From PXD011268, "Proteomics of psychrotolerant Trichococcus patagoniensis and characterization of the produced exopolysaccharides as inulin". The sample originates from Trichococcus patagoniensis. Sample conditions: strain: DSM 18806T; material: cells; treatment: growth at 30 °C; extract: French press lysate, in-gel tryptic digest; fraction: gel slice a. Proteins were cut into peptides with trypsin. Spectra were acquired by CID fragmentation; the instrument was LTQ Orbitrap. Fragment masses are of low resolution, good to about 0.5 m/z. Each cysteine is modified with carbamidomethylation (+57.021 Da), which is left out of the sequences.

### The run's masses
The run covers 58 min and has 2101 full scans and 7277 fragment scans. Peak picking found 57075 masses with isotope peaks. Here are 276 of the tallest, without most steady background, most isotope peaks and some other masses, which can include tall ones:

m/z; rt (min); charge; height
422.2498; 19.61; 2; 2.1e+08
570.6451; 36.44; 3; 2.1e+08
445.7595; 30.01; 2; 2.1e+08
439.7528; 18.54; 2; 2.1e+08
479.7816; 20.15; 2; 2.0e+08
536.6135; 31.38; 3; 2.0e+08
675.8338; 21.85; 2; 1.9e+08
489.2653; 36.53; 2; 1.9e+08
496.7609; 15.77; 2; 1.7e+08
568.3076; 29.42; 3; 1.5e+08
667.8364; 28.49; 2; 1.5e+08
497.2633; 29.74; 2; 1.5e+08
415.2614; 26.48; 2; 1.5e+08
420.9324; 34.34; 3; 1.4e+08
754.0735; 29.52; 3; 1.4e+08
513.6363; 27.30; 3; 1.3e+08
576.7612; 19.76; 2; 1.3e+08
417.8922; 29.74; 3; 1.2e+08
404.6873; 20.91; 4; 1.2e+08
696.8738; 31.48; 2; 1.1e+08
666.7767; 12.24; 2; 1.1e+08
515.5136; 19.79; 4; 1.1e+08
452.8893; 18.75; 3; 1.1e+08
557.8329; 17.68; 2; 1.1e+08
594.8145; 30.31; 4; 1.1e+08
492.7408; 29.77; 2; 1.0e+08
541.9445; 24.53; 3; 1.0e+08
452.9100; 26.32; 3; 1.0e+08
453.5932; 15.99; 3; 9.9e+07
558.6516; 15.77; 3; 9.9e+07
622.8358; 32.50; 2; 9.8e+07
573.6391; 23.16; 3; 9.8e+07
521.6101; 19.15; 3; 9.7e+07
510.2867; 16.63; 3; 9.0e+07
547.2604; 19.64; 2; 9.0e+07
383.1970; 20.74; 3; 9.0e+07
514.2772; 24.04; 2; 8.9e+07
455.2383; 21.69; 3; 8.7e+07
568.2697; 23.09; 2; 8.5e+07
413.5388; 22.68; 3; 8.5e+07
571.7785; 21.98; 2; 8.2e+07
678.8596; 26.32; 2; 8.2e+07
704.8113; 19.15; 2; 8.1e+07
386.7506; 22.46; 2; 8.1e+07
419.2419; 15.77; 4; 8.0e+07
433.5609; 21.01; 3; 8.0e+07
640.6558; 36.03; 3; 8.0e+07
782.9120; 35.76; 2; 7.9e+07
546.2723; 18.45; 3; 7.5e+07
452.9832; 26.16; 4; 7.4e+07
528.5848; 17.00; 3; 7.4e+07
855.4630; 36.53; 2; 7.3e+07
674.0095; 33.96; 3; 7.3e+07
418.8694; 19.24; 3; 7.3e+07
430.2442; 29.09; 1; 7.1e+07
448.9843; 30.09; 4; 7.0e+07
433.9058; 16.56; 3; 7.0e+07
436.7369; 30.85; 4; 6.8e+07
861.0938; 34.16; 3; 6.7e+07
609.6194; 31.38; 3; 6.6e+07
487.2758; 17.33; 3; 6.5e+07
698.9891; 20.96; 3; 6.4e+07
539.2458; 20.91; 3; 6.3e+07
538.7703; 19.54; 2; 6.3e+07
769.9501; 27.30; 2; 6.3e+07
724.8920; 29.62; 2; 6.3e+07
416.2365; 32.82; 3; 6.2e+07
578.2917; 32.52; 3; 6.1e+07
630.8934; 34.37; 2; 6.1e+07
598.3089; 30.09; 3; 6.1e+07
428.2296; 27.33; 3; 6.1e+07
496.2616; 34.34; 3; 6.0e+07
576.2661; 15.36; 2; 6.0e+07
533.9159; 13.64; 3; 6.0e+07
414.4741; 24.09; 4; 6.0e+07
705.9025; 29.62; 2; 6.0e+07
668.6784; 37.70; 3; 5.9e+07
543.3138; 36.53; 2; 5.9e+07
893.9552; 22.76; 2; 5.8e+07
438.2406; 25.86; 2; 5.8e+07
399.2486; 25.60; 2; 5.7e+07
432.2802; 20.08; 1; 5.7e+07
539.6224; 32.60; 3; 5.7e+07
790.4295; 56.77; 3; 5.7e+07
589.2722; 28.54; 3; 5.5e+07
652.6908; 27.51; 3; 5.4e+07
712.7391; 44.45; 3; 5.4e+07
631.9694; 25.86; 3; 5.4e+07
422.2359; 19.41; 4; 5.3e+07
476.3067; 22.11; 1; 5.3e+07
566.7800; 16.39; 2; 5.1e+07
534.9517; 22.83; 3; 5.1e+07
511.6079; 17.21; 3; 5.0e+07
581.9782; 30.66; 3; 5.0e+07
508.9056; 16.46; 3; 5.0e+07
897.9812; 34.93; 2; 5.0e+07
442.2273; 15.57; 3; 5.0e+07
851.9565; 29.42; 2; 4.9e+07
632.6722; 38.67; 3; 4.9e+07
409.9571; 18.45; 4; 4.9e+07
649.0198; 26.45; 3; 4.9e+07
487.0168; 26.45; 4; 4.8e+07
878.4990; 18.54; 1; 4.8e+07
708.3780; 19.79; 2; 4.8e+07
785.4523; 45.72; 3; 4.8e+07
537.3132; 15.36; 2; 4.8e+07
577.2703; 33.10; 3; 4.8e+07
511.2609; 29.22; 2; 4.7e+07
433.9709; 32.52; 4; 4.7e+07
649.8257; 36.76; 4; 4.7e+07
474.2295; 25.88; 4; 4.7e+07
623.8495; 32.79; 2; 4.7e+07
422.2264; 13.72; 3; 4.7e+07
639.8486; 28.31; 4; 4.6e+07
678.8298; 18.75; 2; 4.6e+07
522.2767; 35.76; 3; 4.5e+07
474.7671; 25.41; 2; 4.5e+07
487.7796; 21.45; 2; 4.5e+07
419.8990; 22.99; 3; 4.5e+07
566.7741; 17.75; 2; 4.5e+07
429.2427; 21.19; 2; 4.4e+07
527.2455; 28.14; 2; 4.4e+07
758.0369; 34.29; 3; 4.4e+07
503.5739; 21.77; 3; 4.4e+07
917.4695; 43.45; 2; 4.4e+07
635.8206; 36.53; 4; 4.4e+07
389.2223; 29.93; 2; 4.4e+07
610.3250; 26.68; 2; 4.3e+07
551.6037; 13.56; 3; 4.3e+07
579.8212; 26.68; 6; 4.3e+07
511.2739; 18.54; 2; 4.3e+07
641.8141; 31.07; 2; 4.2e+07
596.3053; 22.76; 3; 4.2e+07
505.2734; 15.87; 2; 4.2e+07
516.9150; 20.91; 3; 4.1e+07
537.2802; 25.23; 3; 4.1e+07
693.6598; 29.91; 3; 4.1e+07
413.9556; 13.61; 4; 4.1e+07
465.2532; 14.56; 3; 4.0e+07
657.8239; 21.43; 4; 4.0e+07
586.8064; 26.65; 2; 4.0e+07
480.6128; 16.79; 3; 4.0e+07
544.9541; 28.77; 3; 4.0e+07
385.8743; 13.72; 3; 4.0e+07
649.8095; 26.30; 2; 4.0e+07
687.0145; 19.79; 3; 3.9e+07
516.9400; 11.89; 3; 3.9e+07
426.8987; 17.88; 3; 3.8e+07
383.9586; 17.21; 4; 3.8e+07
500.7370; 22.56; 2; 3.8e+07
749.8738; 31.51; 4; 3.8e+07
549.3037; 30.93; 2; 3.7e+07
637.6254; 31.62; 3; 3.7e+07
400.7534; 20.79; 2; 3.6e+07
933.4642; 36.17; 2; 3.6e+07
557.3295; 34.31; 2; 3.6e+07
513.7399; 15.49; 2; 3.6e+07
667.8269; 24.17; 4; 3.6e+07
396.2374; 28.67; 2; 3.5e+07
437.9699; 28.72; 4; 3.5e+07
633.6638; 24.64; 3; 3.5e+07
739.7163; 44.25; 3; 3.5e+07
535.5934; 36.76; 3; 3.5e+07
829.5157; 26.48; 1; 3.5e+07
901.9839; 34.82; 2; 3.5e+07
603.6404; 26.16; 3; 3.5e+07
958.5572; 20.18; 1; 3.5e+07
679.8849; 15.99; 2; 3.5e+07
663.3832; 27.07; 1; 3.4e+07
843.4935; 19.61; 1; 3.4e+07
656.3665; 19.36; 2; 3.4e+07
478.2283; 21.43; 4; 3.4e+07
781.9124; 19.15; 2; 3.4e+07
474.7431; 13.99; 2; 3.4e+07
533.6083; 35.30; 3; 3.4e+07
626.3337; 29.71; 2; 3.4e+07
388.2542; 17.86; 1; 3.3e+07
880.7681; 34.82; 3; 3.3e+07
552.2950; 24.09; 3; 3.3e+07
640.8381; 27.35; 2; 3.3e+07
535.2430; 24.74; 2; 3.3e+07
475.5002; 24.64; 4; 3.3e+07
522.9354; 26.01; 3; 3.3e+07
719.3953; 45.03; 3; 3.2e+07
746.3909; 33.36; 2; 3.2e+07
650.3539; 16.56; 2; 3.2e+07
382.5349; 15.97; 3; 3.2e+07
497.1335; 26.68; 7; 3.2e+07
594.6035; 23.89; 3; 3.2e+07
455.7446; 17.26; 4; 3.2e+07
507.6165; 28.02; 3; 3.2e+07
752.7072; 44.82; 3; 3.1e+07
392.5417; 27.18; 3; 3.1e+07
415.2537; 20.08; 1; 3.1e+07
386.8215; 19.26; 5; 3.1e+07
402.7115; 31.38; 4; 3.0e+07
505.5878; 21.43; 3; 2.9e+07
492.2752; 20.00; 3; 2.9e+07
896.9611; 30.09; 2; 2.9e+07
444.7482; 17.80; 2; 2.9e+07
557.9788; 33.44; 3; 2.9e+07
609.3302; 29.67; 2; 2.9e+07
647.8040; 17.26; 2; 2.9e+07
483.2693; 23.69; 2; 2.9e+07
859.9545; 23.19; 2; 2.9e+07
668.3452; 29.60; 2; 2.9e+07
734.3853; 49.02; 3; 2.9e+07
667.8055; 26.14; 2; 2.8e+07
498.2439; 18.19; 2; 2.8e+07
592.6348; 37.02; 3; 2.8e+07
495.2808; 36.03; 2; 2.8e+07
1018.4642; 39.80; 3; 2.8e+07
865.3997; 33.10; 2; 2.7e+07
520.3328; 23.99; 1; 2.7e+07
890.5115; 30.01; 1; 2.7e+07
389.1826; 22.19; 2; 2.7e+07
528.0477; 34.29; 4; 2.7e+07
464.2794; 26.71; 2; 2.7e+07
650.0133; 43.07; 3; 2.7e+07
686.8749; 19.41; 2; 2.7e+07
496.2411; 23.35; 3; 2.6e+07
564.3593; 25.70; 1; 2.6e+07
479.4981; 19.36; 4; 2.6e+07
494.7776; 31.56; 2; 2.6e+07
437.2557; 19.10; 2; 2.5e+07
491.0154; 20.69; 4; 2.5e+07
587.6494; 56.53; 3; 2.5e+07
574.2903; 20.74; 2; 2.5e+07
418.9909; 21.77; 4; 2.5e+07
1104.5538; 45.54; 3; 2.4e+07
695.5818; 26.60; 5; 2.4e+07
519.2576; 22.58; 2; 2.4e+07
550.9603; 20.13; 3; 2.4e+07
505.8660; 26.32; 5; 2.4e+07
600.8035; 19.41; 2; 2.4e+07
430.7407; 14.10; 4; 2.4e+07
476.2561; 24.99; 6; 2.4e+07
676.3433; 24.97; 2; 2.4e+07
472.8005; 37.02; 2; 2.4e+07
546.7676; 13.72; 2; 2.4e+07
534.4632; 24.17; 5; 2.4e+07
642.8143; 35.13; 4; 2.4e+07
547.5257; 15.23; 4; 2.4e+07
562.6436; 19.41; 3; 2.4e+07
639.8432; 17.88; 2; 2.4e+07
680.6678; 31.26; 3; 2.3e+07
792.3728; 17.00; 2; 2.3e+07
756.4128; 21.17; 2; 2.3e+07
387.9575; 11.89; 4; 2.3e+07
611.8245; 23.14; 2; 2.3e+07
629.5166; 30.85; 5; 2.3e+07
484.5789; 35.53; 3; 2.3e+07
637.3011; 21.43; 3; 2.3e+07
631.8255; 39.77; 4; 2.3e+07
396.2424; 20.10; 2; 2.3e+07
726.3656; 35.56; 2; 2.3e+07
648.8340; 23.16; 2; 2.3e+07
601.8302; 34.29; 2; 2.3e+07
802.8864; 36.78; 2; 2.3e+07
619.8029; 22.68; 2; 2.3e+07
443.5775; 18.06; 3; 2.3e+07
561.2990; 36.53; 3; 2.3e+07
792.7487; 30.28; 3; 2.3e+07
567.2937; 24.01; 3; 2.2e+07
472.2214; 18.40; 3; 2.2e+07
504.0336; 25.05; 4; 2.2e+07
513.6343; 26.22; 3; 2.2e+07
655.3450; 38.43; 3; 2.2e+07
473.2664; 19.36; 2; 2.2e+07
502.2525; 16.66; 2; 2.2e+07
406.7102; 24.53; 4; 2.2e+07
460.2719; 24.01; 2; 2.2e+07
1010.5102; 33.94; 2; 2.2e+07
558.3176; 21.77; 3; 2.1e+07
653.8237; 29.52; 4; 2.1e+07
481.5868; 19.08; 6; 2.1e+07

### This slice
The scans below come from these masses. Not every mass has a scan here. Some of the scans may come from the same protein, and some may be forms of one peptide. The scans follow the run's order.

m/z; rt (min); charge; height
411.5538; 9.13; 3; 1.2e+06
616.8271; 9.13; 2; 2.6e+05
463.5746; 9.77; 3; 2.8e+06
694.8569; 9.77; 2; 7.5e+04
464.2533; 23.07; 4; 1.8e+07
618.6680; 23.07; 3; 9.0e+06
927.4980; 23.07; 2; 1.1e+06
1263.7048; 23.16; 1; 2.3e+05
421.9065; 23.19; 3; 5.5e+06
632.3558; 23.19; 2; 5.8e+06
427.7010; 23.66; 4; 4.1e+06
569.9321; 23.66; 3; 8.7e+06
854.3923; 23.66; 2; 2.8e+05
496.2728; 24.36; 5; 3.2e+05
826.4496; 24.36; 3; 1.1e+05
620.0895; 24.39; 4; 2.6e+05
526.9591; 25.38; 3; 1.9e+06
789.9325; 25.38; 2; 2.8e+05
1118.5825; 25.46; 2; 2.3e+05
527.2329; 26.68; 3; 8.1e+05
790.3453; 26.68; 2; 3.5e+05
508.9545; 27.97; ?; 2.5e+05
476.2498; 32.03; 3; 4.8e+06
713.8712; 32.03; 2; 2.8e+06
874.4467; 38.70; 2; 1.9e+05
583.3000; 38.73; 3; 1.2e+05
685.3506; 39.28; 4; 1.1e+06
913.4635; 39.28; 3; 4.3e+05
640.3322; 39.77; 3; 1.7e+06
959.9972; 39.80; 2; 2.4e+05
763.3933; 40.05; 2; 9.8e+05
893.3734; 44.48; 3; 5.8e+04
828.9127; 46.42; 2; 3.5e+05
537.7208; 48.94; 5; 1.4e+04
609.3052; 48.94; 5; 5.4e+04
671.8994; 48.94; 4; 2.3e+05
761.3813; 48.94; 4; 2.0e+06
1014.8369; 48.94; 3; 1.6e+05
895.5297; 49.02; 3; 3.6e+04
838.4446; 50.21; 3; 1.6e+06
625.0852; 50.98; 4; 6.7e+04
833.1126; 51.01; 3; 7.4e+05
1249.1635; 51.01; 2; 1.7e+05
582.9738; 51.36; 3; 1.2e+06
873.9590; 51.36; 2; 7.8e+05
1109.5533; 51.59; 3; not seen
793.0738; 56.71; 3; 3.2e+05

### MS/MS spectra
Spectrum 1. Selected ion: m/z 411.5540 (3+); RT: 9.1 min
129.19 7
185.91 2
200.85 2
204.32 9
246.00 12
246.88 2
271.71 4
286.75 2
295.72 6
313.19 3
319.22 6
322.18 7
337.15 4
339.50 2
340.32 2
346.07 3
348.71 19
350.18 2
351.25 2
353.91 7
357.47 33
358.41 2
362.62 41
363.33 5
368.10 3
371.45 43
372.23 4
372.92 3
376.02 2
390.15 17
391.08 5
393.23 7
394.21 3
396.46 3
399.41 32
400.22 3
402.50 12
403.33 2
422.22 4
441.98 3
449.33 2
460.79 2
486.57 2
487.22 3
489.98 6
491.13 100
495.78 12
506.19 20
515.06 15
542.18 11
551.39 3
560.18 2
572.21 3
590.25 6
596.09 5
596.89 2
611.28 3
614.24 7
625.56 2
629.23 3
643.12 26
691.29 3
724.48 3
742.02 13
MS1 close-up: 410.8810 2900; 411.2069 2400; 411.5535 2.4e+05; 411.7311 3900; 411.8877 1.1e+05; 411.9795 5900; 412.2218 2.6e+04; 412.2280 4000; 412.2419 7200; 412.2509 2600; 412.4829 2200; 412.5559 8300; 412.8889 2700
Identified fragments:
204.32  y2
246.00  y5++
295.72  y6++
319.22  y3
322.18  b6++
346.07  y7++
362.62  b7-H2O++
371.45  b7++
390.15  y4
391.08  y4 M+1
422.22  b8++
491.13  y5
506.19  b10-H2O++
515.06  b10++
542.18  b5
560.18  y11++
590.25  y6
643.12  b6
691.29  y7
Proposed sequence: LKNADTVTADGK
Match confidence: near certain, 99%

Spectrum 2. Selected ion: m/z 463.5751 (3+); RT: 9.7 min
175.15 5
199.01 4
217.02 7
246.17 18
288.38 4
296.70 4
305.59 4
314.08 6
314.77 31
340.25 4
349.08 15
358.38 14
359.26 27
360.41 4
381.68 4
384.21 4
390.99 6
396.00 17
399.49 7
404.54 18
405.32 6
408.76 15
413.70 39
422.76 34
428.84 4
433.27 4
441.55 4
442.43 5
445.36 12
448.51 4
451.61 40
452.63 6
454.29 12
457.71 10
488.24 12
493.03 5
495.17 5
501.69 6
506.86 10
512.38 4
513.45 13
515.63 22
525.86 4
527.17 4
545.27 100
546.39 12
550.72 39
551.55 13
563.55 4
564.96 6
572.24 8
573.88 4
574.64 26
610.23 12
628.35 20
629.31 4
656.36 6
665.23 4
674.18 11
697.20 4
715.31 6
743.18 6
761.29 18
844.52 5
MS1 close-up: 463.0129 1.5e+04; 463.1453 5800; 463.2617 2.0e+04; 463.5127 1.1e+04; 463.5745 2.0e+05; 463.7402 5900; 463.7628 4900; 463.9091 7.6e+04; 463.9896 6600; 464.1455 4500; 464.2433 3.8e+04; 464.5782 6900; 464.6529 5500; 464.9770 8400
Identified fragments:
175.15  y1
246.17  y2
314.77  b5++
358.38  b6++
359.26  y3
360.41  y3 M+1
384.21  b3
413.70  b7-H2O++
422.76  b7++
451.61  b8++
457.71  parent-H2O+++
488.24  y4
506.86  b9-H2O++
513.45  b4
515.63  b9++
545.27  y5
546.39  y5 M+1
572.24  b10++
610.23  b5-H2O
628.35  b5
629.31  b5 M+1
656.36  y6-H2O
715.31  b6
761.29  y7
844.52  b7
Proposed sequence: RKVEDSEGEIAR
Match confidence: near certain, 99%

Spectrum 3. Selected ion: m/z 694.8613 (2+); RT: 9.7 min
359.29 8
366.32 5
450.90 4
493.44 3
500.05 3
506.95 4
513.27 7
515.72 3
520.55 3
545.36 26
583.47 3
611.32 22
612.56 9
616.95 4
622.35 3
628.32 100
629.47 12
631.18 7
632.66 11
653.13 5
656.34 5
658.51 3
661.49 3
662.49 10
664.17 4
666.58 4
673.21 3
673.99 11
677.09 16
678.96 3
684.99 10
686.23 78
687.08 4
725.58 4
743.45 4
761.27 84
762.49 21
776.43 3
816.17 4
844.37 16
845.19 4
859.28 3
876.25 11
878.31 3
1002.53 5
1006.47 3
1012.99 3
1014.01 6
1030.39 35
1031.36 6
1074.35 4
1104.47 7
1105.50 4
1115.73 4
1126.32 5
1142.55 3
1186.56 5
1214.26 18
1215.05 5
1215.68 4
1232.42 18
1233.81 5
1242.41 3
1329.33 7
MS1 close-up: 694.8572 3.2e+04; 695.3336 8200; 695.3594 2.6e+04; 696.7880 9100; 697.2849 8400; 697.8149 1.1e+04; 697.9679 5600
Same neutral mass as scan 2, at another charge and at about the same time. The peaks in common include that scan's b4, b5, b7, y3, y5 and y7.
Identified fragments:
359.29  y3
366.32  b3-H2O
513.27  b4
545.36  y5
611.32  b5-NH3
628.32  b5
629.47  b5 M+1
656.34  y6-H2O
673.99  y6
686.23  parent-H2O++
743.45  y7-H2O
761.27  y7
844.37  b7
845.19  b7 M+1
859.28  y8-NH3
876.25  y8
1030.39  b9
1031.36  b9 M+1
1104.47  y10
1105.50  y10 M+1
1186.56  a11
1232.42  y11
Proposed sequence: RKVEDSEGEIAR
Match confidence: near certain, 99%

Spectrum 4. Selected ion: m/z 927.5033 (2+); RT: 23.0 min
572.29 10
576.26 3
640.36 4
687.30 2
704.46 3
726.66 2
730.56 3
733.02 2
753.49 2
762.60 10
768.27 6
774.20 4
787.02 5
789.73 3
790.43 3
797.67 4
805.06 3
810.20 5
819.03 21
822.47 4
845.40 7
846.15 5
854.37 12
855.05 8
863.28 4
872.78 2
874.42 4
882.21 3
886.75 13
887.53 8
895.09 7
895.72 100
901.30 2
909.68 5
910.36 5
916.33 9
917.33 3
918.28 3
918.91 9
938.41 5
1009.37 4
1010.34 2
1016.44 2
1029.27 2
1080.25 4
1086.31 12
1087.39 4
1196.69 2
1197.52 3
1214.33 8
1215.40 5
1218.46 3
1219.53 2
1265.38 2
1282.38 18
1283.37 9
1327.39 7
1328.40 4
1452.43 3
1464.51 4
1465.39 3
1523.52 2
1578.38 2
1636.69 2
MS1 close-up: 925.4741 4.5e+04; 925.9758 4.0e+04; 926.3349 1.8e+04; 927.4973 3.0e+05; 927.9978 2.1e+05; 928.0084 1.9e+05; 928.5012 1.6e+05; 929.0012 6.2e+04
Identified fragments:
572.29  y6
687.30  y7
762.60  b15++
768.27  b6
774.20  y8
819.03  b16++
854.37  b17++ or y17++
910.36  a8
916.33  y10
917.33  y10 M+1
938.41  b8
1009.37  b9
1010.34  b9 M+1
1080.25  b10
1086.31  y12
1087.39  y12 M+1
1196.69  y13-H2O
1197.52  y13-NH3
1265.38  b12-NH3
1282.38  b12
1283.37  b12 M+1
1452.43  b14
1464.51  y15
1465.39  y15 M+1
1523.52  b15
1636.69  b16
Proposed sequence: M[Oxidation]KNHLQGIAASDGIAIAK
Match confidence: near certain, 99%

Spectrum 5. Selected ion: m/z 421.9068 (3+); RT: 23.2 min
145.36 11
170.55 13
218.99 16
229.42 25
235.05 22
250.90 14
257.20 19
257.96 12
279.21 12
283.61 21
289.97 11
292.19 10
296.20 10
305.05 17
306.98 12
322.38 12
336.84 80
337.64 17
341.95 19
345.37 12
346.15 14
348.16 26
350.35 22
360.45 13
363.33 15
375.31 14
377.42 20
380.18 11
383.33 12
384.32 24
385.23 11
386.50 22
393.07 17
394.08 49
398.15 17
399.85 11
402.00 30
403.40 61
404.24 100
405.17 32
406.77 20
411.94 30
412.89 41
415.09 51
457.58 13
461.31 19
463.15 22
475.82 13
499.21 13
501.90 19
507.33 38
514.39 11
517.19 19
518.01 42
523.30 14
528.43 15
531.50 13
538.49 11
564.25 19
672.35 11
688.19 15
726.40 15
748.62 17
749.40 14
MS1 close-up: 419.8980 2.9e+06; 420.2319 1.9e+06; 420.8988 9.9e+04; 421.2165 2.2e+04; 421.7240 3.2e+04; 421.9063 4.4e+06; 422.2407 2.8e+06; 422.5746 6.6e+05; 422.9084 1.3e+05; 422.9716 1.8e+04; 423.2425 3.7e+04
Identified fragments:
345.37  y3
375.31  b7++
380.18  b3
386.50  y8++
507.33  y10++
564.25  b5 or y11++
Proposed sequence: HIELAANIGTPK
Match confidence: very likely, 95%

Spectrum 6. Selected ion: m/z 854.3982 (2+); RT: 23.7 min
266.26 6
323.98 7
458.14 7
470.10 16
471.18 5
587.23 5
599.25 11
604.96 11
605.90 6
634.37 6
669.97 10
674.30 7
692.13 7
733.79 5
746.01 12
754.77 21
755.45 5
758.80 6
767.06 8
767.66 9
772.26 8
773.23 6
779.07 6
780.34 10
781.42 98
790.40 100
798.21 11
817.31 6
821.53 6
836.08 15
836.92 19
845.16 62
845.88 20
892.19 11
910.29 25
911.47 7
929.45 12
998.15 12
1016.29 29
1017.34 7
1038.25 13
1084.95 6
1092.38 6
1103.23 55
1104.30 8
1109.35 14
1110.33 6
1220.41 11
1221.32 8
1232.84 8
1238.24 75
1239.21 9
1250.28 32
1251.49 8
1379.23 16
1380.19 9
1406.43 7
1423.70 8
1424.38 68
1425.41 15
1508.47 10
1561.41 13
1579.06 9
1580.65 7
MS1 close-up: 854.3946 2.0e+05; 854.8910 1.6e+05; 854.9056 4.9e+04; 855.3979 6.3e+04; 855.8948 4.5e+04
Identified fragments:
458.14  b4
470.10  y3
471.18  y3 M+1
587.23  b5-H2O
599.25  y4
604.96  b5
605.90  b5 M+1
669.97  y5
674.30  b6-H2O
692.13  b6
754.77  y12++
779.07  b7
781.42  b13++ or y13-H2O++
790.40  y13++
798.21  y6
845.16  parent-H2O++
892.19  b8-H2O
910.29  b8
911.47  b8 M+1
929.45  y7
998.15  y8-H2O
1016.29  y8
1017.34  y8 M+1
1038.25  b9
1092.38  b10-NH3
1103.23  y9
1104.30  y9 M+1
1109.35  b10
1110.33  b10 M+1
1220.41  b11-H2O
1238.24  b11
1239.21  b11 M+1
1250.28  y10
1379.23  y11
1380.19  y11 M+1
1406.43  b12-H2O
1424.38  b12
1425.41  b12 M+1
1508.47  y12
1561.41  b13
Proposed sequence: KAEEFSSMQAEWHK
Match confidence: near certain, 99%

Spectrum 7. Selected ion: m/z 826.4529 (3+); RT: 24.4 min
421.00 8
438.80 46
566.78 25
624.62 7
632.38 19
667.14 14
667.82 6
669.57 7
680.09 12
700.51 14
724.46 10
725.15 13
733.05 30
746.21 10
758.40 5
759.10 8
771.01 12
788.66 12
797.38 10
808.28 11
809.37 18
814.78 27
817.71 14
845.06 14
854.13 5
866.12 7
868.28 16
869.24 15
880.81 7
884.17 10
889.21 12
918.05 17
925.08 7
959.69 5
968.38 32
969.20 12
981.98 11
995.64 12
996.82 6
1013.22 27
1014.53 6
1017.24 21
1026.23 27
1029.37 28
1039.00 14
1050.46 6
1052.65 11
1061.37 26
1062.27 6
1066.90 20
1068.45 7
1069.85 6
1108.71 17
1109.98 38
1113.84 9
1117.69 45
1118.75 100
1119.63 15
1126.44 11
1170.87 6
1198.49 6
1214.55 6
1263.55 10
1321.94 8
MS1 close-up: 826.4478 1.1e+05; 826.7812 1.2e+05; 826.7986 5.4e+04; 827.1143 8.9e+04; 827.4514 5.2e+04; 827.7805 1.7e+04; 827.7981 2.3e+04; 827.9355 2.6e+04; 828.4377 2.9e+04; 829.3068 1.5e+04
Identified fragments:
632.38  y12++
700.51  y7
725.15  y14++
733.05  b14++
746.21  y22+++
797.38  b15++
845.06  b16-H2O++
854.13  b16++
918.05  y18++
925.08  b18++
959.69  y19-H2O++
968.38  y19++
981.98  b19++
995.64  y10-H2O
996.82  y10-H2O M+1
1026.23  y20++
1029.37  b10 or b20-H2O++
1039.00  b20++
1068.45  b11-H2O
1108.71  b22-H2O++ or y11-H2O
1117.69  b22++
1118.75  y22++
1126.44  y11
1214.55  b12
1263.55  y12
Proposed sequence: LKNADTVTADGKHIELAANIGTPK
Match confidence: near certain, 99%

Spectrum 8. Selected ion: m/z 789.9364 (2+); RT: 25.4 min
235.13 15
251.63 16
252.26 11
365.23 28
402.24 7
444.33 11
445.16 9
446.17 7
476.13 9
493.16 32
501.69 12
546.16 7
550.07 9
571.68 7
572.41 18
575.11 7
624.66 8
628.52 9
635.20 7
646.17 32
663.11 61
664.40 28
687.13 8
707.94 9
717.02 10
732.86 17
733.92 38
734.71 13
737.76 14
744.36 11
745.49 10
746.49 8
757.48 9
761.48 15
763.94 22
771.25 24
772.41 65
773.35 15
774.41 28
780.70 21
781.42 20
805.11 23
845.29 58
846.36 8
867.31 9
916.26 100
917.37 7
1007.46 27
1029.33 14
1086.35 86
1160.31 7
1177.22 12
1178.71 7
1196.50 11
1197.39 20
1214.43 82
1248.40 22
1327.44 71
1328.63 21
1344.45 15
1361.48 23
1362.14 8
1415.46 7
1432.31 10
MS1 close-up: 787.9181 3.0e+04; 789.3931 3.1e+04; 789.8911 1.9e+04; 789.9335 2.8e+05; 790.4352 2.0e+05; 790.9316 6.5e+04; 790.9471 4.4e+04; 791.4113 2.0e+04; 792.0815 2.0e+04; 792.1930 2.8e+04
Against scan 4, this peptide measures about 275.13 Da lighter. The peaks in common include that scan's y7, y8, y10 and y12. Shifted by that mass: that scan's b6 to 493.16 (b4 here), b8 to 663.11 (b6 here), b9 to 733.92 (b7 here), b10 to 805.11 (b8 here), b12 to 1007.46 (b10 here).
Identified fragments:
402.24  y4
476.13  b4-NH3
493.16  b4
550.07  b5
624.66  b13++
635.20  a6
646.17  b6-NH3
663.11  b6
664.40  y14++
687.13  y7
732.86  y15++
733.92  b7
774.41  y8
780.70  parent-H2O++
805.11  b8
845.29  y9
846.36  y9 M+1
916.26  y10
917.37  y10 M+1
1007.46  b10
1029.33  y11
1086.35  y12
1160.31  b12-NH3
1177.22  b12
1196.50  y13-H2O
1197.39  y13-NH3
1214.43  y13
1248.40  b13
1327.44  y14
1328.63  y14 M+1
1344.45  b14-NH3
1361.48  b14
1415.46  b15-NH3
Proposed sequence: NHLQGIAASDGIAIAK
Match confidence: near certain, 99%

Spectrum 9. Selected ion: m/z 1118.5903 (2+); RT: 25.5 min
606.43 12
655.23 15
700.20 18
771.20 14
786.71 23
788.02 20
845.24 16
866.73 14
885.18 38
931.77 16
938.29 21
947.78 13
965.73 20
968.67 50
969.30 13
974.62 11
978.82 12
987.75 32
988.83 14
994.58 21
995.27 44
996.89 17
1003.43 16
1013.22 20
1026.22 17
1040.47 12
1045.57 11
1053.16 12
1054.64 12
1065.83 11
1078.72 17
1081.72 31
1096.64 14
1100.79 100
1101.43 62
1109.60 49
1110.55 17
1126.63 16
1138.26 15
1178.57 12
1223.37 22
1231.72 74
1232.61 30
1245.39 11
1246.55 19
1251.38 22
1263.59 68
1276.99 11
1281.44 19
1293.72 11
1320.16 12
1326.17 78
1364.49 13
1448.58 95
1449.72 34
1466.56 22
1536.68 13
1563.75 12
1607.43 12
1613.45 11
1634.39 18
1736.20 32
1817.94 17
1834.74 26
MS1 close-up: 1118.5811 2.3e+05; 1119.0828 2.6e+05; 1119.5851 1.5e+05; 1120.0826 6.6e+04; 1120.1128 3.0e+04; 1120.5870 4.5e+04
Relative to scan 7, this peptide measures about 241.17 Da lighter. The peaks in common include that scan's y7, y11, y12 and y19++. Shifted by that mass, divided by the ion's charge: scan 7's b22++ to 996.89 (b20++ here).
Identified fragments:
655.23  b7-H2O
700.20  y7
771.20  y8 or b8-NH3
788.02  b8
845.24  b9
968.67  y19++
996.89  b20++
1013.22  y10
1109.60  parent-H2O++
1126.63  y11
1223.37  b12
1245.39  y12-H2O
1246.55  y12-NH3
1263.59  y12
1448.58  y14
1449.72  y14 M+1
1536.68  b15
1563.75  y15
1607.43  b16
1834.74  y18 or b18
Proposed sequence: NADTVTADGKHIELAANIGTPK
Match confidence: near certain, 99%

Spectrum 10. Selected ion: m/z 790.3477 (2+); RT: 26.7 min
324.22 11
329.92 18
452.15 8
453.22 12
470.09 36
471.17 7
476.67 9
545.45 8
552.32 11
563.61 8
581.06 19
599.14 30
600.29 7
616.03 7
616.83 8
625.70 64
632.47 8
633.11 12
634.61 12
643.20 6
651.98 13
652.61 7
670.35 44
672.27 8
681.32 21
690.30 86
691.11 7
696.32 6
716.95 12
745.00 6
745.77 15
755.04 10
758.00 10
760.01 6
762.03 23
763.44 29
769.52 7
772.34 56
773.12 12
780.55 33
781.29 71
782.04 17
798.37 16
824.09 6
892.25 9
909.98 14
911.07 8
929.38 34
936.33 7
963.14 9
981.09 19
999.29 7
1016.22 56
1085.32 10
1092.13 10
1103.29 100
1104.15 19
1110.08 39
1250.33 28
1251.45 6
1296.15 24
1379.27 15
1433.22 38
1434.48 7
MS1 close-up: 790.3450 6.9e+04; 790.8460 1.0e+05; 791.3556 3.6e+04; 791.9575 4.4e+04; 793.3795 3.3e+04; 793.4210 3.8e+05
Against scan 6, the neutral mass is about 128.10 Da lighter. The peaks in common include scan 6's y4, y5, y6, y7, y8, y9, y10 and y11. Shifted by that mass: scan 6's b4 to 329.92 (b3 here), b8 to 782.04 (b7 here), b9 to 909.98 (b8 here), b10 to 981.09 (b9 here), b11 to 1110.08 (b10 here).
Identified fragments:
329.92  b3
452.15  y3-H2O
470.09  y3
471.17  y3 M+1
552.32  y9++
581.06  y4-H2O
599.14  y4
600.29  y4 M+1
625.70  y10++
633.11  b6-H2O
670.35  y5
681.32  y11-H2O++
690.30  y11++
745.77  y12-H2O++
781.29  parent-H2O++
782.04  b7
798.37  y6
892.25  b8-H2O
909.98  b8
929.38  y7
963.14  b9-H2O
981.09  b9
999.29  y8-NH3
1016.22  y8
1085.32  y9-H2O
1092.13  b10-H2O
1103.29  y9
1104.15  y9 M+1
1110.08  b10
1250.33  y10
1251.45  y10 M+1
1296.15  b11
1379.27  y11
1433.22  b12
Proposed sequence: AEEFSSMQAEWHK
Match confidence: near certain, 99%

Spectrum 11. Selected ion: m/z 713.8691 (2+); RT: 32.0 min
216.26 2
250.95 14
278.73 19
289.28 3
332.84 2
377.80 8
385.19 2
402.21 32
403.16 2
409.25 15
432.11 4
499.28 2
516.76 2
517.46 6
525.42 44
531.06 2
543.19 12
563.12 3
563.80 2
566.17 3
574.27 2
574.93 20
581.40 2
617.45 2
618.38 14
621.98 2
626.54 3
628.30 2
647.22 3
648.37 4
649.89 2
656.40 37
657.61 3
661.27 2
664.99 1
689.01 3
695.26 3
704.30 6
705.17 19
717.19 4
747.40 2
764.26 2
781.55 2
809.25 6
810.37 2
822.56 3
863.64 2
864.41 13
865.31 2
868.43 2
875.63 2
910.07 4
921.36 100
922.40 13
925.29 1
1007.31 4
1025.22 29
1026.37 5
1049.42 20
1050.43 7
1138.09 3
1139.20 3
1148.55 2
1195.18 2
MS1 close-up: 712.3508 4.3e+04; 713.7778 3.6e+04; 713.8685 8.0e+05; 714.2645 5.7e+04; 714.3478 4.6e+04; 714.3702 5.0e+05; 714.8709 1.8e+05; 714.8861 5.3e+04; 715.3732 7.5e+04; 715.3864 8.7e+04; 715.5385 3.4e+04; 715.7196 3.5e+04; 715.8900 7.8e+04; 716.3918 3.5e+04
Identified fragments:
250.95  a2
278.73  b2
402.21  y4
403.16  y4 M+1
525.42  y10++
563.12  b5
574.93  y11++
656.40  y12++
717.19  y7
809.25  b7
810.37  b7 M+1
864.41  y8
865.31  y8 M+1
921.36  y9
922.40  y9 M+1
1007.31  b9-H2O
1025.22  b9
1026.37  b9 M+1
1049.42  y10
1050.43  y10 M+1
1148.55  y11
Proposed sequence: DYVKGFVTDIGGR
Match confidence: near certain, 99%

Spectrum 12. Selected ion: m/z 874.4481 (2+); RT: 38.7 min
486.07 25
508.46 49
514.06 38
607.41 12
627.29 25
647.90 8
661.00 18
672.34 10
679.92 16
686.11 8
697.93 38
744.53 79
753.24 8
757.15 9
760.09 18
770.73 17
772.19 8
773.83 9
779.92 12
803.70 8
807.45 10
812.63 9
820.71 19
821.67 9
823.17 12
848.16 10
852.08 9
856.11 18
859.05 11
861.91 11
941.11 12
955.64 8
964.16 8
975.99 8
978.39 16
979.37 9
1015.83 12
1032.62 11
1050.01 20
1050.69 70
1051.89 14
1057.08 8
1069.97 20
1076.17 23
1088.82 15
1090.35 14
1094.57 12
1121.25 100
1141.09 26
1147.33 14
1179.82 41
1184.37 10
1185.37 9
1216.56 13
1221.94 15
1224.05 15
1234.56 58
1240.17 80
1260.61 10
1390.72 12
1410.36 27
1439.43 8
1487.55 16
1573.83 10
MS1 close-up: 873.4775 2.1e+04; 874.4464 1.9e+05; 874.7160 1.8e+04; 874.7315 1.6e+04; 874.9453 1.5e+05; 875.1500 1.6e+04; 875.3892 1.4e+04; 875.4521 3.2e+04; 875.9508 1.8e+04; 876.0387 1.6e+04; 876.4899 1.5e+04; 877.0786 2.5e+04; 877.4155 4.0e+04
Identified fragments:
486.07  a5
514.06  b5
627.29  b6
697.93  b7
760.09  y15++
852.08  b9-H2O
941.11  b10
1050.69  y10
1051.89  y10 M+1
1121.25  y11
1234.56  y12
1240.17  b13
1390.72  y14
1410.36  b15
Proposed sequence: DLEGVIAN[Deamidated]GAEAVGLYR
Match confidence: very likely, 85%
Other contenders: another sequence or form, long shot, 15%

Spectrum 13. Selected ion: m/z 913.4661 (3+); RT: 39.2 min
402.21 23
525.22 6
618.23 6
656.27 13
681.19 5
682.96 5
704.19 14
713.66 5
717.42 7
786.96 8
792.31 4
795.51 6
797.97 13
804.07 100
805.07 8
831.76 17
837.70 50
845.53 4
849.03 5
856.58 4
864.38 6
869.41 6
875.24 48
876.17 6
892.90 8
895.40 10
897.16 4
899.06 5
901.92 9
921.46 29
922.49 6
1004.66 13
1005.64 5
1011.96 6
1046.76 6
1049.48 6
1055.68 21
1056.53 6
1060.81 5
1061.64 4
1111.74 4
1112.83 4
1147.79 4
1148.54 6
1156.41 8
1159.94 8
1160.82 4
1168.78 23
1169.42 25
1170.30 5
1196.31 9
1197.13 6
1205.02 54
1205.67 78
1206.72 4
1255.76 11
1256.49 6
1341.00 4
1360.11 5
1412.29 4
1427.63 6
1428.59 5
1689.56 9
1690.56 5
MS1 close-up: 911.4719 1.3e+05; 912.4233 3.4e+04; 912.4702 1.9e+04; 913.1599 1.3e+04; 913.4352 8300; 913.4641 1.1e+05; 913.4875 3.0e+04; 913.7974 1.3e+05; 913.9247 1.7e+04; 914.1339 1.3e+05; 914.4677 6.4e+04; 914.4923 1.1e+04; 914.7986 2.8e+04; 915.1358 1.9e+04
Relative to scan 11, this peptide measures about 1311.65 Da heavier. Shared peaks include scan 11's y4, y7, y8, y9, y10, y10++, y11 and y12++.
Identified fragments:
402.21  y4
525.22  y10++
618.23  y6
656.27  y12++
704.19  y19+++
717.42  y7
786.96  b14-H2O++
804.07  y22+++
837.70  y23+++
845.53  b15++
849.03  y15++
864.38  y8
875.24  y24+++
921.46  y9
922.49  y9 M+1
1049.48  y10
1055.68  y19++
1111.74  b20++
1148.54  y11
1156.41  b11
1159.94  b21-H2O++
1169.42  b21++
1196.31  y22-H2O++
1205.02  y22++
1255.76  y23++
1427.63  b13
1428.59  b13 M+1
1689.56  b15
1690.56  b15 M+1
Proposed sequence: DLTPSDTAQLNRDYVKGFVTDIGGR
Match confidence: near certain, 99%

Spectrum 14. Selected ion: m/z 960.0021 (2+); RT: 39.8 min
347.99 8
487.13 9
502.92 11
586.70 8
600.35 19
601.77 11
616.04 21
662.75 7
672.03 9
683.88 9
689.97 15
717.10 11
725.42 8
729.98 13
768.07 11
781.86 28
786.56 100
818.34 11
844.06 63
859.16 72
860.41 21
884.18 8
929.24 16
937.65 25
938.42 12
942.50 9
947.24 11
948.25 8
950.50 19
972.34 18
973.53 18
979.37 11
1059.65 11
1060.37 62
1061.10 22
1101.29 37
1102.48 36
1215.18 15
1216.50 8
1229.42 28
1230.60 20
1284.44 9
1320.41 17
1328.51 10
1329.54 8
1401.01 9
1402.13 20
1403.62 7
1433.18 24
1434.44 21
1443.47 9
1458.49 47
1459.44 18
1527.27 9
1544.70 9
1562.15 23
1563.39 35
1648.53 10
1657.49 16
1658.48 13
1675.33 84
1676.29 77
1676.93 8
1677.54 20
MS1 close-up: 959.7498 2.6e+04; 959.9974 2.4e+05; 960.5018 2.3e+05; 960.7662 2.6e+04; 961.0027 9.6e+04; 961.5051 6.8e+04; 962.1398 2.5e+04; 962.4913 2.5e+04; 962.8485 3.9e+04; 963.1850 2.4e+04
Identified fragments:
347.99  b3
672.03  b7-H2O
689.97  b7
717.10  b13++
729.98  y13++
781.86  b14++
786.56  y14++
818.34  b8
844.06  y15++
859.16  y7
929.24  b9-H2O
947.24  b9
948.25  b9 M+1
972.34  y8
1060.37  b10
1101.29  y9
1229.42  y10
1230.60  y10 M+1
1320.41  b12
1458.49  y13
1459.44  y13 M+1
1657.49  b15-H2O
1658.48  b15-H2O M+1
1675.33  b15
1676.29  b15 M+1
Proposed sequence: TMDIGGDKELPYLELPK
Match confidence: near certain, 99%

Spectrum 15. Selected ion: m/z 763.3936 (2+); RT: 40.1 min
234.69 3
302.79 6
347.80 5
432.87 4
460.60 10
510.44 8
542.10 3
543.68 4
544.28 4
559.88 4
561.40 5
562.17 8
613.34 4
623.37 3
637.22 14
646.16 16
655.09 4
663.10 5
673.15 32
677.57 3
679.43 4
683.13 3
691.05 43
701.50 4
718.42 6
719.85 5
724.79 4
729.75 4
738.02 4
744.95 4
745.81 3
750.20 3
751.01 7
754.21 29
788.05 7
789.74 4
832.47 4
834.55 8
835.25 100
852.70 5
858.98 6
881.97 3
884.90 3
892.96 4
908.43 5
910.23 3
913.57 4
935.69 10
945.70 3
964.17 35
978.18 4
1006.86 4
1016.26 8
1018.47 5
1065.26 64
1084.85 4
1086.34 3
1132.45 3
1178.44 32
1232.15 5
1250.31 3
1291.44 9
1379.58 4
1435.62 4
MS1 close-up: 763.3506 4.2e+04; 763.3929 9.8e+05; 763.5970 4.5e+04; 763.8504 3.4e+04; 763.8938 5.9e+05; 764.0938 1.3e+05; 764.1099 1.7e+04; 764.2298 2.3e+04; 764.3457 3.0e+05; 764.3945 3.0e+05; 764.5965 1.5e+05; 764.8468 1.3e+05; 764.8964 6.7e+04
Identified fragments:
234.69  b2
347.80  b3
544.28  b5-H2O
562.17  b5
637.22  y11-H2O++
646.16  y11++
663.10  a6
673.15  b6-H2O
691.05  b6
738.02  y6
754.21  parent-H2O++
788.05  b7
835.25  y7
964.17  y8
1016.26  b9
1065.26  y9
1178.44  y10
1250.31  b11
1291.44  y11
1379.58  b12
Proposed sequence: AYLLTEPDLSFEK
Match confidence: near certain, 99%

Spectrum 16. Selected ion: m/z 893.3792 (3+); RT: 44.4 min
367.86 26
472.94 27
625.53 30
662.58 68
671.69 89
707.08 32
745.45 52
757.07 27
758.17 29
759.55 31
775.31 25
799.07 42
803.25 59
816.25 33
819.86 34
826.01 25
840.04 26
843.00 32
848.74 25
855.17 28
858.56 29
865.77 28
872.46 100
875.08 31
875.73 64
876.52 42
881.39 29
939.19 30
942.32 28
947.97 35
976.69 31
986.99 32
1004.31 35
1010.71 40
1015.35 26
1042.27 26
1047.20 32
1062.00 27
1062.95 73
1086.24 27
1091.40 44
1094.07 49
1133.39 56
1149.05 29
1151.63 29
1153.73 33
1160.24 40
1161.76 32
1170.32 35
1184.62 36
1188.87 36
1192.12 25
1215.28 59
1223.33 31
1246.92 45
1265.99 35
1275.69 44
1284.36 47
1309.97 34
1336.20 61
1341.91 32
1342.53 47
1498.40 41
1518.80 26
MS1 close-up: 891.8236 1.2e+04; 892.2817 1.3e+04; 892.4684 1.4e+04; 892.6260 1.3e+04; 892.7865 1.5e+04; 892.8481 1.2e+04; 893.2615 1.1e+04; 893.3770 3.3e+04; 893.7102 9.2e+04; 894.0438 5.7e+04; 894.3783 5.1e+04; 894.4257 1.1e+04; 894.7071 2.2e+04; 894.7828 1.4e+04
Identified fragments:
671.69  y11++
745.45  y12++
803.25  y13++
1015.35  y8
1342.53  y11
Proposed sequence: TEFLYMDSSDFPTEDEQFDAYK
Match confidence: very likely, 90%

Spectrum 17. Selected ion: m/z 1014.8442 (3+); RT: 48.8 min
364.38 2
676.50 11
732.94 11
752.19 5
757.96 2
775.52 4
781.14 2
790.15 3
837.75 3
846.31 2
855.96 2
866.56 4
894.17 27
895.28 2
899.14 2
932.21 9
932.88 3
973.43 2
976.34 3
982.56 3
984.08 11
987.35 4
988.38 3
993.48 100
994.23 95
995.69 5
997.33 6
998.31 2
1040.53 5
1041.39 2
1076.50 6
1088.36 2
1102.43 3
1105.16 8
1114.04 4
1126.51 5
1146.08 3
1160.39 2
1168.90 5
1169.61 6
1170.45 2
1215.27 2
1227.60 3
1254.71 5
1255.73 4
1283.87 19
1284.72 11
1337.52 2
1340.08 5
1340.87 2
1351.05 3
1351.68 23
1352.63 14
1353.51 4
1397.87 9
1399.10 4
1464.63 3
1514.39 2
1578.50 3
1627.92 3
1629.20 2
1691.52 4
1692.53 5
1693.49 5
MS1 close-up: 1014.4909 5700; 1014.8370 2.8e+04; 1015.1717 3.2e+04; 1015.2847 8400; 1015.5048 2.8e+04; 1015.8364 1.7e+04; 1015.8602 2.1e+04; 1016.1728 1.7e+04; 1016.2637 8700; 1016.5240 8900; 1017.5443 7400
Identified fragments:
676.50  y11++
732.94  y12++
790.15  b14++
846.31  b15++
866.56  y7
894.17  y23+++
932.21  y24+++
984.08  y16++
997.33  y8
998.31  y8 M+1
1040.53  y17++
1076.50  b10
1105.16  y18++
1126.51  y9
1146.08  b20++
1254.71  y10
1255.73  y10 M+1
1283.87  y22++
1351.68  y11
1352.63  y11 M+1
1397.87  y24++
1464.63  y12
Proposed sequence: TM[Oxidation]DIGGDKELPYLELPKEMNPFLGYR
Match confidence: near certain, 99%

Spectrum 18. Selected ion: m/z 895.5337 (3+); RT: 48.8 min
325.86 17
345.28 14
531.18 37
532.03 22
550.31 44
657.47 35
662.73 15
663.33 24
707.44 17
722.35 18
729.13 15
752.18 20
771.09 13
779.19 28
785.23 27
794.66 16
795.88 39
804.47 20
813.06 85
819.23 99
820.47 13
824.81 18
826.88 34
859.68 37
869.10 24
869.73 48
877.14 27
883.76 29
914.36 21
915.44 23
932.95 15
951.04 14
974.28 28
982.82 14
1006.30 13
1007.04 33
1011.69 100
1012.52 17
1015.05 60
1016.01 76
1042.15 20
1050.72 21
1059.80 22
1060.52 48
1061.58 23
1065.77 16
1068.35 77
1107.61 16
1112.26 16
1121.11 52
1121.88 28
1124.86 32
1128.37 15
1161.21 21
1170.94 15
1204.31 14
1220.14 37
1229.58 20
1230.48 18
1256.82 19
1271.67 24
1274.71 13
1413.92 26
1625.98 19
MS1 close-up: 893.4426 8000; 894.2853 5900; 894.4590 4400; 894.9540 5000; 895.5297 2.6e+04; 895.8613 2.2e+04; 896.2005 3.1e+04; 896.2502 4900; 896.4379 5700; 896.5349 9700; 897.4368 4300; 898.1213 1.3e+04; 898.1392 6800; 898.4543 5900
Identified fragments:
345.28  y3
531.18  b10++
550.31  b5
663.33  b6
707.44  y13++
779.19  b15++
785.23  y7
795.88  y22+++
813.06  y15++
819.23  b8
824.81  y23+++
869.73  y16++
877.14  b17-H2O++
914.36  y8
951.04  b18++
982.82  y18++
1011.69  y19++
1015.05  b19++
1060.52  b10
1061.58  b10 M+1
1068.35  y20++
1112.26  b21-H2O++
1121.11  b21++
1124.86  y21++
1128.37  y10
1170.94  b22++
1220.14  b23++
1229.58  y11
1230.48  y11 M+1
1271.67  b12
Proposed sequence: VLSHLLGVKIPNPSTITEEVIVVAR
Match confidence: near certain, 99%

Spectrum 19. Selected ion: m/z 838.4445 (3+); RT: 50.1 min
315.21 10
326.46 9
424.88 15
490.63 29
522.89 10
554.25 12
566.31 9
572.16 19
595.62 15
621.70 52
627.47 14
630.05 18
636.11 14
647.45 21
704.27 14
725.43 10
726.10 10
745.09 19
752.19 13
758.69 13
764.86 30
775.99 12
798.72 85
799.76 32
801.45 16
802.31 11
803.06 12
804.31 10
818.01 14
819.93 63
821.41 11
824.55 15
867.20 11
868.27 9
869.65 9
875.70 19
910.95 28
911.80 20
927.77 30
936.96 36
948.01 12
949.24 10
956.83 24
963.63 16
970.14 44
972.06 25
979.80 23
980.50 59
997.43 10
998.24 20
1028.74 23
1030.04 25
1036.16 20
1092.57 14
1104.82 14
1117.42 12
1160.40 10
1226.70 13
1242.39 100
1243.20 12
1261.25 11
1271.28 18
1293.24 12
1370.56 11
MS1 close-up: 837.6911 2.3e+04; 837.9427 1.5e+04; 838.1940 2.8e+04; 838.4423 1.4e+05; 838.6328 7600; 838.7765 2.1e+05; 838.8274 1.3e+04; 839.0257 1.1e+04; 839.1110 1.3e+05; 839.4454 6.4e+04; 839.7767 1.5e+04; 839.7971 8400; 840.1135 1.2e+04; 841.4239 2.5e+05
Identified fragments:
621.70  y11++
627.47  b10-H2O++
704.27  b6
867.20  b7
980.50  b8
Proposed sequence: M[Oxidation]NQQVSYLYQPYNPAILTLIK
Match confidence: very likely, 90%

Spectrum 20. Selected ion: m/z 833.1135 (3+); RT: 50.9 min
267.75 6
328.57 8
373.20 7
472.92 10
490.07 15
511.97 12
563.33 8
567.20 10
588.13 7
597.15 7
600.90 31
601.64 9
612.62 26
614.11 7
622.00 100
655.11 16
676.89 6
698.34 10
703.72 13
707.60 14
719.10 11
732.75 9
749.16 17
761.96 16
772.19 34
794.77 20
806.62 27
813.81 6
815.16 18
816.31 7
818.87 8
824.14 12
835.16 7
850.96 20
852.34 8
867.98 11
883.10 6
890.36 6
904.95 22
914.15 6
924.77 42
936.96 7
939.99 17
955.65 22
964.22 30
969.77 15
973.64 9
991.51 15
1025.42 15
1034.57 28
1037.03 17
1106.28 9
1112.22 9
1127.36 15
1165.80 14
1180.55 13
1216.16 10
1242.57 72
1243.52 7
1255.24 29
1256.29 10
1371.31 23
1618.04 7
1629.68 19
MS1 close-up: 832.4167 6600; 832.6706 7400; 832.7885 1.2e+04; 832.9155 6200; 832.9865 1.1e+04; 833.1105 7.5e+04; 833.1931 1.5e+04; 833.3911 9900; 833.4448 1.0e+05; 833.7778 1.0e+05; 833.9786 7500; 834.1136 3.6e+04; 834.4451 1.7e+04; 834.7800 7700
Identified fragments:
373.20  y3
600.90  b5
612.62  y11-H2O++
622.00  y11++
749.16  b12-H2O++
824.14  y14++
890.36  b15-H2O++
939.99  y16-H2O++
955.65  b16++
964.22  b8
1127.36  b9
1242.57  y11
1243.52  y11 M+1
1255.24  b10
1256.29  b10 M+1
1629.68  b13 or y14-NH3
Proposed sequence: MNQQVSYLYQPYNPAILTLIK
Match confidence: very likely, 90%

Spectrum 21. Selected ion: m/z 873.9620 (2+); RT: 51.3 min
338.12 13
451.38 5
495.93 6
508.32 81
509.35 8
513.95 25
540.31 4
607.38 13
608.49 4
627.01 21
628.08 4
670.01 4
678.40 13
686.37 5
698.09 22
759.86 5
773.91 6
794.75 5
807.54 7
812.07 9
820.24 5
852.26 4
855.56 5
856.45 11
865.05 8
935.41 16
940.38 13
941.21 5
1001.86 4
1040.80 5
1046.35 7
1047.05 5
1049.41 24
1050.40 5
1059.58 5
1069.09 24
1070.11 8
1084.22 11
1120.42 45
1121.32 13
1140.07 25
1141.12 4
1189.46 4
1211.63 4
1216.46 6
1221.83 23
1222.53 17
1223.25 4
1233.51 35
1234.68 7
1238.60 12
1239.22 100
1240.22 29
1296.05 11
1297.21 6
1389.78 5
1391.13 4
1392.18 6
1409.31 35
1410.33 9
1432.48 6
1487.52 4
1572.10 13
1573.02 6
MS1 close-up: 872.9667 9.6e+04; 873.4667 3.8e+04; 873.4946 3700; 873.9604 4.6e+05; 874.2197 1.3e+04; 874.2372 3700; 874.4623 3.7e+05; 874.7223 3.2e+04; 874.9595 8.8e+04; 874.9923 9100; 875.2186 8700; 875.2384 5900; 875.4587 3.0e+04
Compared with scan 12, this peptide measures about 0.97 Da lighter. Recurring here: scan 12's b5, b6, b7 and y15++.
Identified fragments:
338.12  y2
495.93  b5-H2O
508.32  y4
509.35  y4 M+1
513.95  b5
607.38  y5
608.49  y5 M+1
627.01  b6
628.08  b6 M+1
678.40  y6
698.09  b7
759.86  y15++
812.07  b8
852.26  b9-NH3
865.05  parent-H2O++
935.41  y9
940.38  b10
941.21  b10 M+1
1049.41  y10
1050.40  y10 M+1
1120.42  y11
1121.32  y11 M+1
1216.46  y12-NH3
1222.53  b13-NH3
1233.51  y12
1234.68  y12 M+1
1239.22  b13
1240.22  b13 M+1
1389.78  y14
1409.31  b15
1410.33  b15 M+1
Proposed sequence: DLEGVIANGAEAVGLYR
Match confidence: near certain, 99%

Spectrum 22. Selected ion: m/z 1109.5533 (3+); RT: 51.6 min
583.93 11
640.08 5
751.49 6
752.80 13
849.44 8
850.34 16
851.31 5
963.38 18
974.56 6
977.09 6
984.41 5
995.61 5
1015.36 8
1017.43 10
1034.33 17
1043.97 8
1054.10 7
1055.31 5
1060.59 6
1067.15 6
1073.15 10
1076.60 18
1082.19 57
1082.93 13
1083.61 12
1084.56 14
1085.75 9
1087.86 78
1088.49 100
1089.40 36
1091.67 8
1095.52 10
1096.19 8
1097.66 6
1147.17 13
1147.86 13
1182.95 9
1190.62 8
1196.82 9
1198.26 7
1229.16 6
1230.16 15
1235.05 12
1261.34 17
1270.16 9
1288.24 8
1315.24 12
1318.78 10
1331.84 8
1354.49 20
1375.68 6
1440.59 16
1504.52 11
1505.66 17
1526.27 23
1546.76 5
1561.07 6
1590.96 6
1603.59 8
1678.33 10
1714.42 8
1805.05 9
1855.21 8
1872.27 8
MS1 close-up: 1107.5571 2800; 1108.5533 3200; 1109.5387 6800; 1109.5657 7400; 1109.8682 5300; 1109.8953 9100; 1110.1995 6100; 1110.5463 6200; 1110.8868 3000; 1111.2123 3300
Identified fragments:
752.80  y13++
850.34  y7
851.31  y7 M+1
963.38  y8
1017.43  y9-NH3 or y27+++
1034.33  y9
1147.17  b20++
1182.95  b21++
1196.82  y21++
1230.16  b22-H2O++
1261.34  y22++
1318.78  y23++
1354.49  y24++
1375.68  y12
1504.52  y13 or b13-NH3
1603.59  y14
Proposed sequence: EM[Oxidation]ETLADKAINECTTVEEVIALVEEM[Oxidation]KAK
Match confidence: very likely, 90%

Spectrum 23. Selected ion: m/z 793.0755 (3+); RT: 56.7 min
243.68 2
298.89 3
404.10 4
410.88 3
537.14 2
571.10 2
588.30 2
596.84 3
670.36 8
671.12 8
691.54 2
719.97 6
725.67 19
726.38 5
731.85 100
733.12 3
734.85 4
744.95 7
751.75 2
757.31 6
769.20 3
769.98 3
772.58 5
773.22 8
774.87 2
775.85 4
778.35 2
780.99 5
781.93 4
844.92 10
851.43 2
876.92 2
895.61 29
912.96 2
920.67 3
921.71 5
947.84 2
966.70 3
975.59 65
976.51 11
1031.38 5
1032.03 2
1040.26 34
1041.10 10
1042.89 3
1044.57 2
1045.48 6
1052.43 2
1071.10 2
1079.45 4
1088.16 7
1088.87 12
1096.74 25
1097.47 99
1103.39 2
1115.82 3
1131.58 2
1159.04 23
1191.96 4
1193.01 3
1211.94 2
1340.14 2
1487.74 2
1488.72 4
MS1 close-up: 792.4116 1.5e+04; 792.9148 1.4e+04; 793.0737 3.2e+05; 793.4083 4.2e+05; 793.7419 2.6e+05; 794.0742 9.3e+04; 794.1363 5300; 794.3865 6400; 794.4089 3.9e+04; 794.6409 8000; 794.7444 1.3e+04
Identified fragments:
731.85  y19+++
744.95  y13++
773.22  b7-NH3
844.92  y15++
895.61  y16++
975.59  y17++
1040.26  y18++
1088.16  y19-H2O++
1088.87  y19-NH3++
1097.47  y19++
1131.58  y10
1488.72  y13
Proposed sequence: AINECTTVEEVIALVEEMKAK
Match confidence: very likely, 90%

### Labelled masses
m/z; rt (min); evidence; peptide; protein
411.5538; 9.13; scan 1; LKNADTVTADGK; Phosphoenolpyruvate-protein phosphotransferase (A0A2T5IR09)
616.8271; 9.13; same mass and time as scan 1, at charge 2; LKNADTVTADGK; Phosphoenolpyruvate-protein phosphotransferase (A0A2T5IR09)
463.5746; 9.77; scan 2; RKVEDSEGEIAR; Phosphoenolpyruvate-protein phosphotransferase (A0A2T5IR09)
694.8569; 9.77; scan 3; RKVEDSEGEIAR; Phosphoenolpyruvate-protein phosphotransferase (A0A2T5IR09)
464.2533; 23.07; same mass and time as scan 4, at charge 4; M[Oxidation]KNHLQGIAASDGIAIAK; Phosphoenolpyruvate-protein phosphotransferase (A0A2T5IR09)
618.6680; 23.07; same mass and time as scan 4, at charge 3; M[Oxidation]KNHLQGIAASDGIAIAK; Phosphoenolpyruvate-protein phosphotransferase (A0A2T5IR09)
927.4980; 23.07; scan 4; M[Oxidation]KNHLQGIAASDGIAIAK; Phosphoenolpyruvate-protein phosphotransferase (A0A2T5IR09)
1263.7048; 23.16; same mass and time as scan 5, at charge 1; HIELAANIGTPK; Phosphoenolpyruvate-protein phosphotransferase (A0A2T5IR09)
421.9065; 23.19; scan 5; HIELAANIGTPK; Phosphoenolpyruvate-protein phosphotransferase (A0A2T5IR09)
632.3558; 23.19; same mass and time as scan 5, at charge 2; HIELAANIGTPK; Phosphoenolpyruvate-protein phosphotransferase (A0A2T5IR09)
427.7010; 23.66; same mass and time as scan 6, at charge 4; KAEEFSSMQAEWHK; Phosphoenolpyruvate-protein phosphotransferase (A0A2T5IR09)
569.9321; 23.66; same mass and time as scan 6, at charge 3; KAEEFSSMQAEWHK; Phosphoenolpyruvate-protein phosphotransferase (A0A2T5IR09)
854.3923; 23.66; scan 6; KAEEFSSMQAEWHK; Phosphoenolpyruvate-protein phosphotransferase (A0A2T5IR09)
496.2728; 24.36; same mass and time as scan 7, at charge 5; LKNADTVTADGKHIELAANIGTPK; Phosphoenolpyruvate-protein phosphotransferase (A0A2T5IR09)
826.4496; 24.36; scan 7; LKNADTVTADGKHIELAANIGTPK; Phosphoenolpyruvate-protein phosphotransferase (A0A2T5IR09)
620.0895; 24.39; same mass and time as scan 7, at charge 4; LKNADTVTADGKHIELAANIGTPK; Phosphoenolpyruvate-protein phosphotransferase (A0A2T5IR09)
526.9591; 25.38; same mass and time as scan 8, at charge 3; NHLQGIAASDGIAIAK; Phosphoenolpyruvate-protein phosphotransferase (A0A2T5IR09)
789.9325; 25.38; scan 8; NHLQGIAASDGIAIAK; Phosphoenolpyruvate-protein phosphotransferase (A0A2T5IR09)
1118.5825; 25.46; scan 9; NADTVTADGKHIELAANIGTPK; Phosphoenolpyruvate-protein phosphotransferase (A0A2T5IR09)
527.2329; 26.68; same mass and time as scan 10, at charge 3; AEEFSSMQAEWHK; Phosphoenolpyruvate-protein phosphotransferase (A0A2T5IR09)
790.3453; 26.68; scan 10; AEEFSSMQAEWHK; Phosphoenolpyruvate-protein phosphotransferase (A0A2T5IR09)
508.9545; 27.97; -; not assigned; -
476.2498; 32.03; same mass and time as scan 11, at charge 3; DYVKGFVTDIGGR; Phosphoenolpyruvate-protein phosphotransferase (A0A2T5IR09)
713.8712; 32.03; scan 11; DYVKGFVTDIGGR; Phosphoenolpyruvate-protein phosphotransferase (A0A2T5IR09)
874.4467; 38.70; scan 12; DLEGVIAN[Deamidated]GAEAVGLYR; Phosphoenolpyruvate-protein phosphotransferase (A0A2T5IR09)
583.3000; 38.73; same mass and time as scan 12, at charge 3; DLEGVIAN[Deamidated]GAEAVGLYR; Phosphoenolpyruvate-protein phosphotransferase (A0A2T5IR09)
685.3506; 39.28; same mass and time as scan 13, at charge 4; DLTPSDTAQLNRDYVKGFVTDIGGR; Phosphoenolpyruvate-protein phosphotransferase (A0A2T5IR09)
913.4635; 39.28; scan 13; DLTPSDTAQLNRDYVKGFVTDIGGR; Phosphoenolpyruvate-protein phosphotransferase (A0A2T5IR09)
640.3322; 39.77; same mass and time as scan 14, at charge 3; TMDIGGDKELPYLELPK; Phosphoenolpyruvate-protein phosphotransferase (A0A2T5IR09)
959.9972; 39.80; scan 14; TMDIGGDKELPYLELPK; Phosphoenolpyruvate-protein phosphotransferase (A0A2T5IR09)
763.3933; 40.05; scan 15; AYLLTEPDLSFEK; Phosphoenolpyruvate-protein phosphotransferase (A0A2T5IR09)
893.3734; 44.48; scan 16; TEFLYMDSSDFPTEDEQFDAYK; Phosphoenolpyruvate-protein phosphotransferase (A0A2T5IR09)
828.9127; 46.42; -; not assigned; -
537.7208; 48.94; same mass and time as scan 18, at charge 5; VLSHLLGVKIPNPSTITEEVIVVAR; Phosphoenolpyruvate-protein phosphotransferase (A0A2T5IR09)
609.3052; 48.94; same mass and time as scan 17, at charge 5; TM[Oxidation]DIGGDKELPYLELPKEMNPFLGYR; Phosphoenolpyruvate-protein phosphotransferase (A0A2T5IR09)
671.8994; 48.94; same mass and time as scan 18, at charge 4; VLSHLLGVKIPNPSTITEEVIVVAR; Phosphoenolpyruvate-protein phosphotransferase (A0A2T5IR09)
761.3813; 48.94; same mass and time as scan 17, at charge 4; TM[Oxidation]DIGGDKELPYLELPKEMNPFLGYR; Phosphoenolpyruvate-protein phosphotransferase (A0A2T5IR09)
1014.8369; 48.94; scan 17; TM[Oxidation]DIGGDKELPYLELPKEMNPFLGYR; Phosphoenolpyruvate-protein phosphotransferase (A0A2T5IR09)
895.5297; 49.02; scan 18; VLSHLLGVKIPNPSTITEEVIVVAR; Phosphoenolpyruvate-protein phosphotransferase (A0A2T5IR09)
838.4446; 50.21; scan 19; M[Oxidation]NQQVSYLYQPYNPAILTLIK; Phosphoenolpyruvate-protein phosphotransferase (A0A2T5IR09)
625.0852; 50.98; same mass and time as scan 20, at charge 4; MNQQVSYLYQPYNPAILTLIK; Phosphoenolpyruvate-protein phosphotransferase (A0A2T5IR09)
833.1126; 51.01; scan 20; MNQQVSYLYQPYNPAILTLIK; Phosphoenolpyruvate-protein phosphotransferase (A0A2T5IR09)
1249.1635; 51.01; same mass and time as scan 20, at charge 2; MNQQVSYLYQPYNPAILTLIK; Phosphoenolpyruvate-protein phosphotransferase (A0A2T5IR09)
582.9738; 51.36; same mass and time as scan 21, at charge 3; DLEGVIANGAEAVGLYR; Phosphoenolpyruvate-protein phosphotransferase (A0A2T5IR09)
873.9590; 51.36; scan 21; DLEGVIANGAEAVGLYR; Phosphoenolpyruvate-protein phosphotransferase (A0A2T5IR09)
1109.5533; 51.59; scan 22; EM[Oxidation]ETLADKAINECTTVEEVIALVEEM[Oxidation]KAK; Phosphoenolpyruvate-protein phosphotransferase (A0A2T5IR09)
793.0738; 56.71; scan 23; AINECTTVEEVIALVEEMKAK; Phosphoenolpyruvate-protein phosphotransferase (A0A2T5IR09)

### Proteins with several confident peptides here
- Scans 1, 2, 3, 4, 5, 6, 7, 8, 9, 10, 11, 12, 13, 14, 15, 16, 17, 18, 19, 20, 21, 22 and 23: 20 peptides of Phosphoenolpyruvate-protein phosphotransferase (C8U37_10192, A0A2T5IR09). These scans cover residues 1-43, 139-188, 244-320, 335-360, 468-488 and 546-574 of its 577 residues.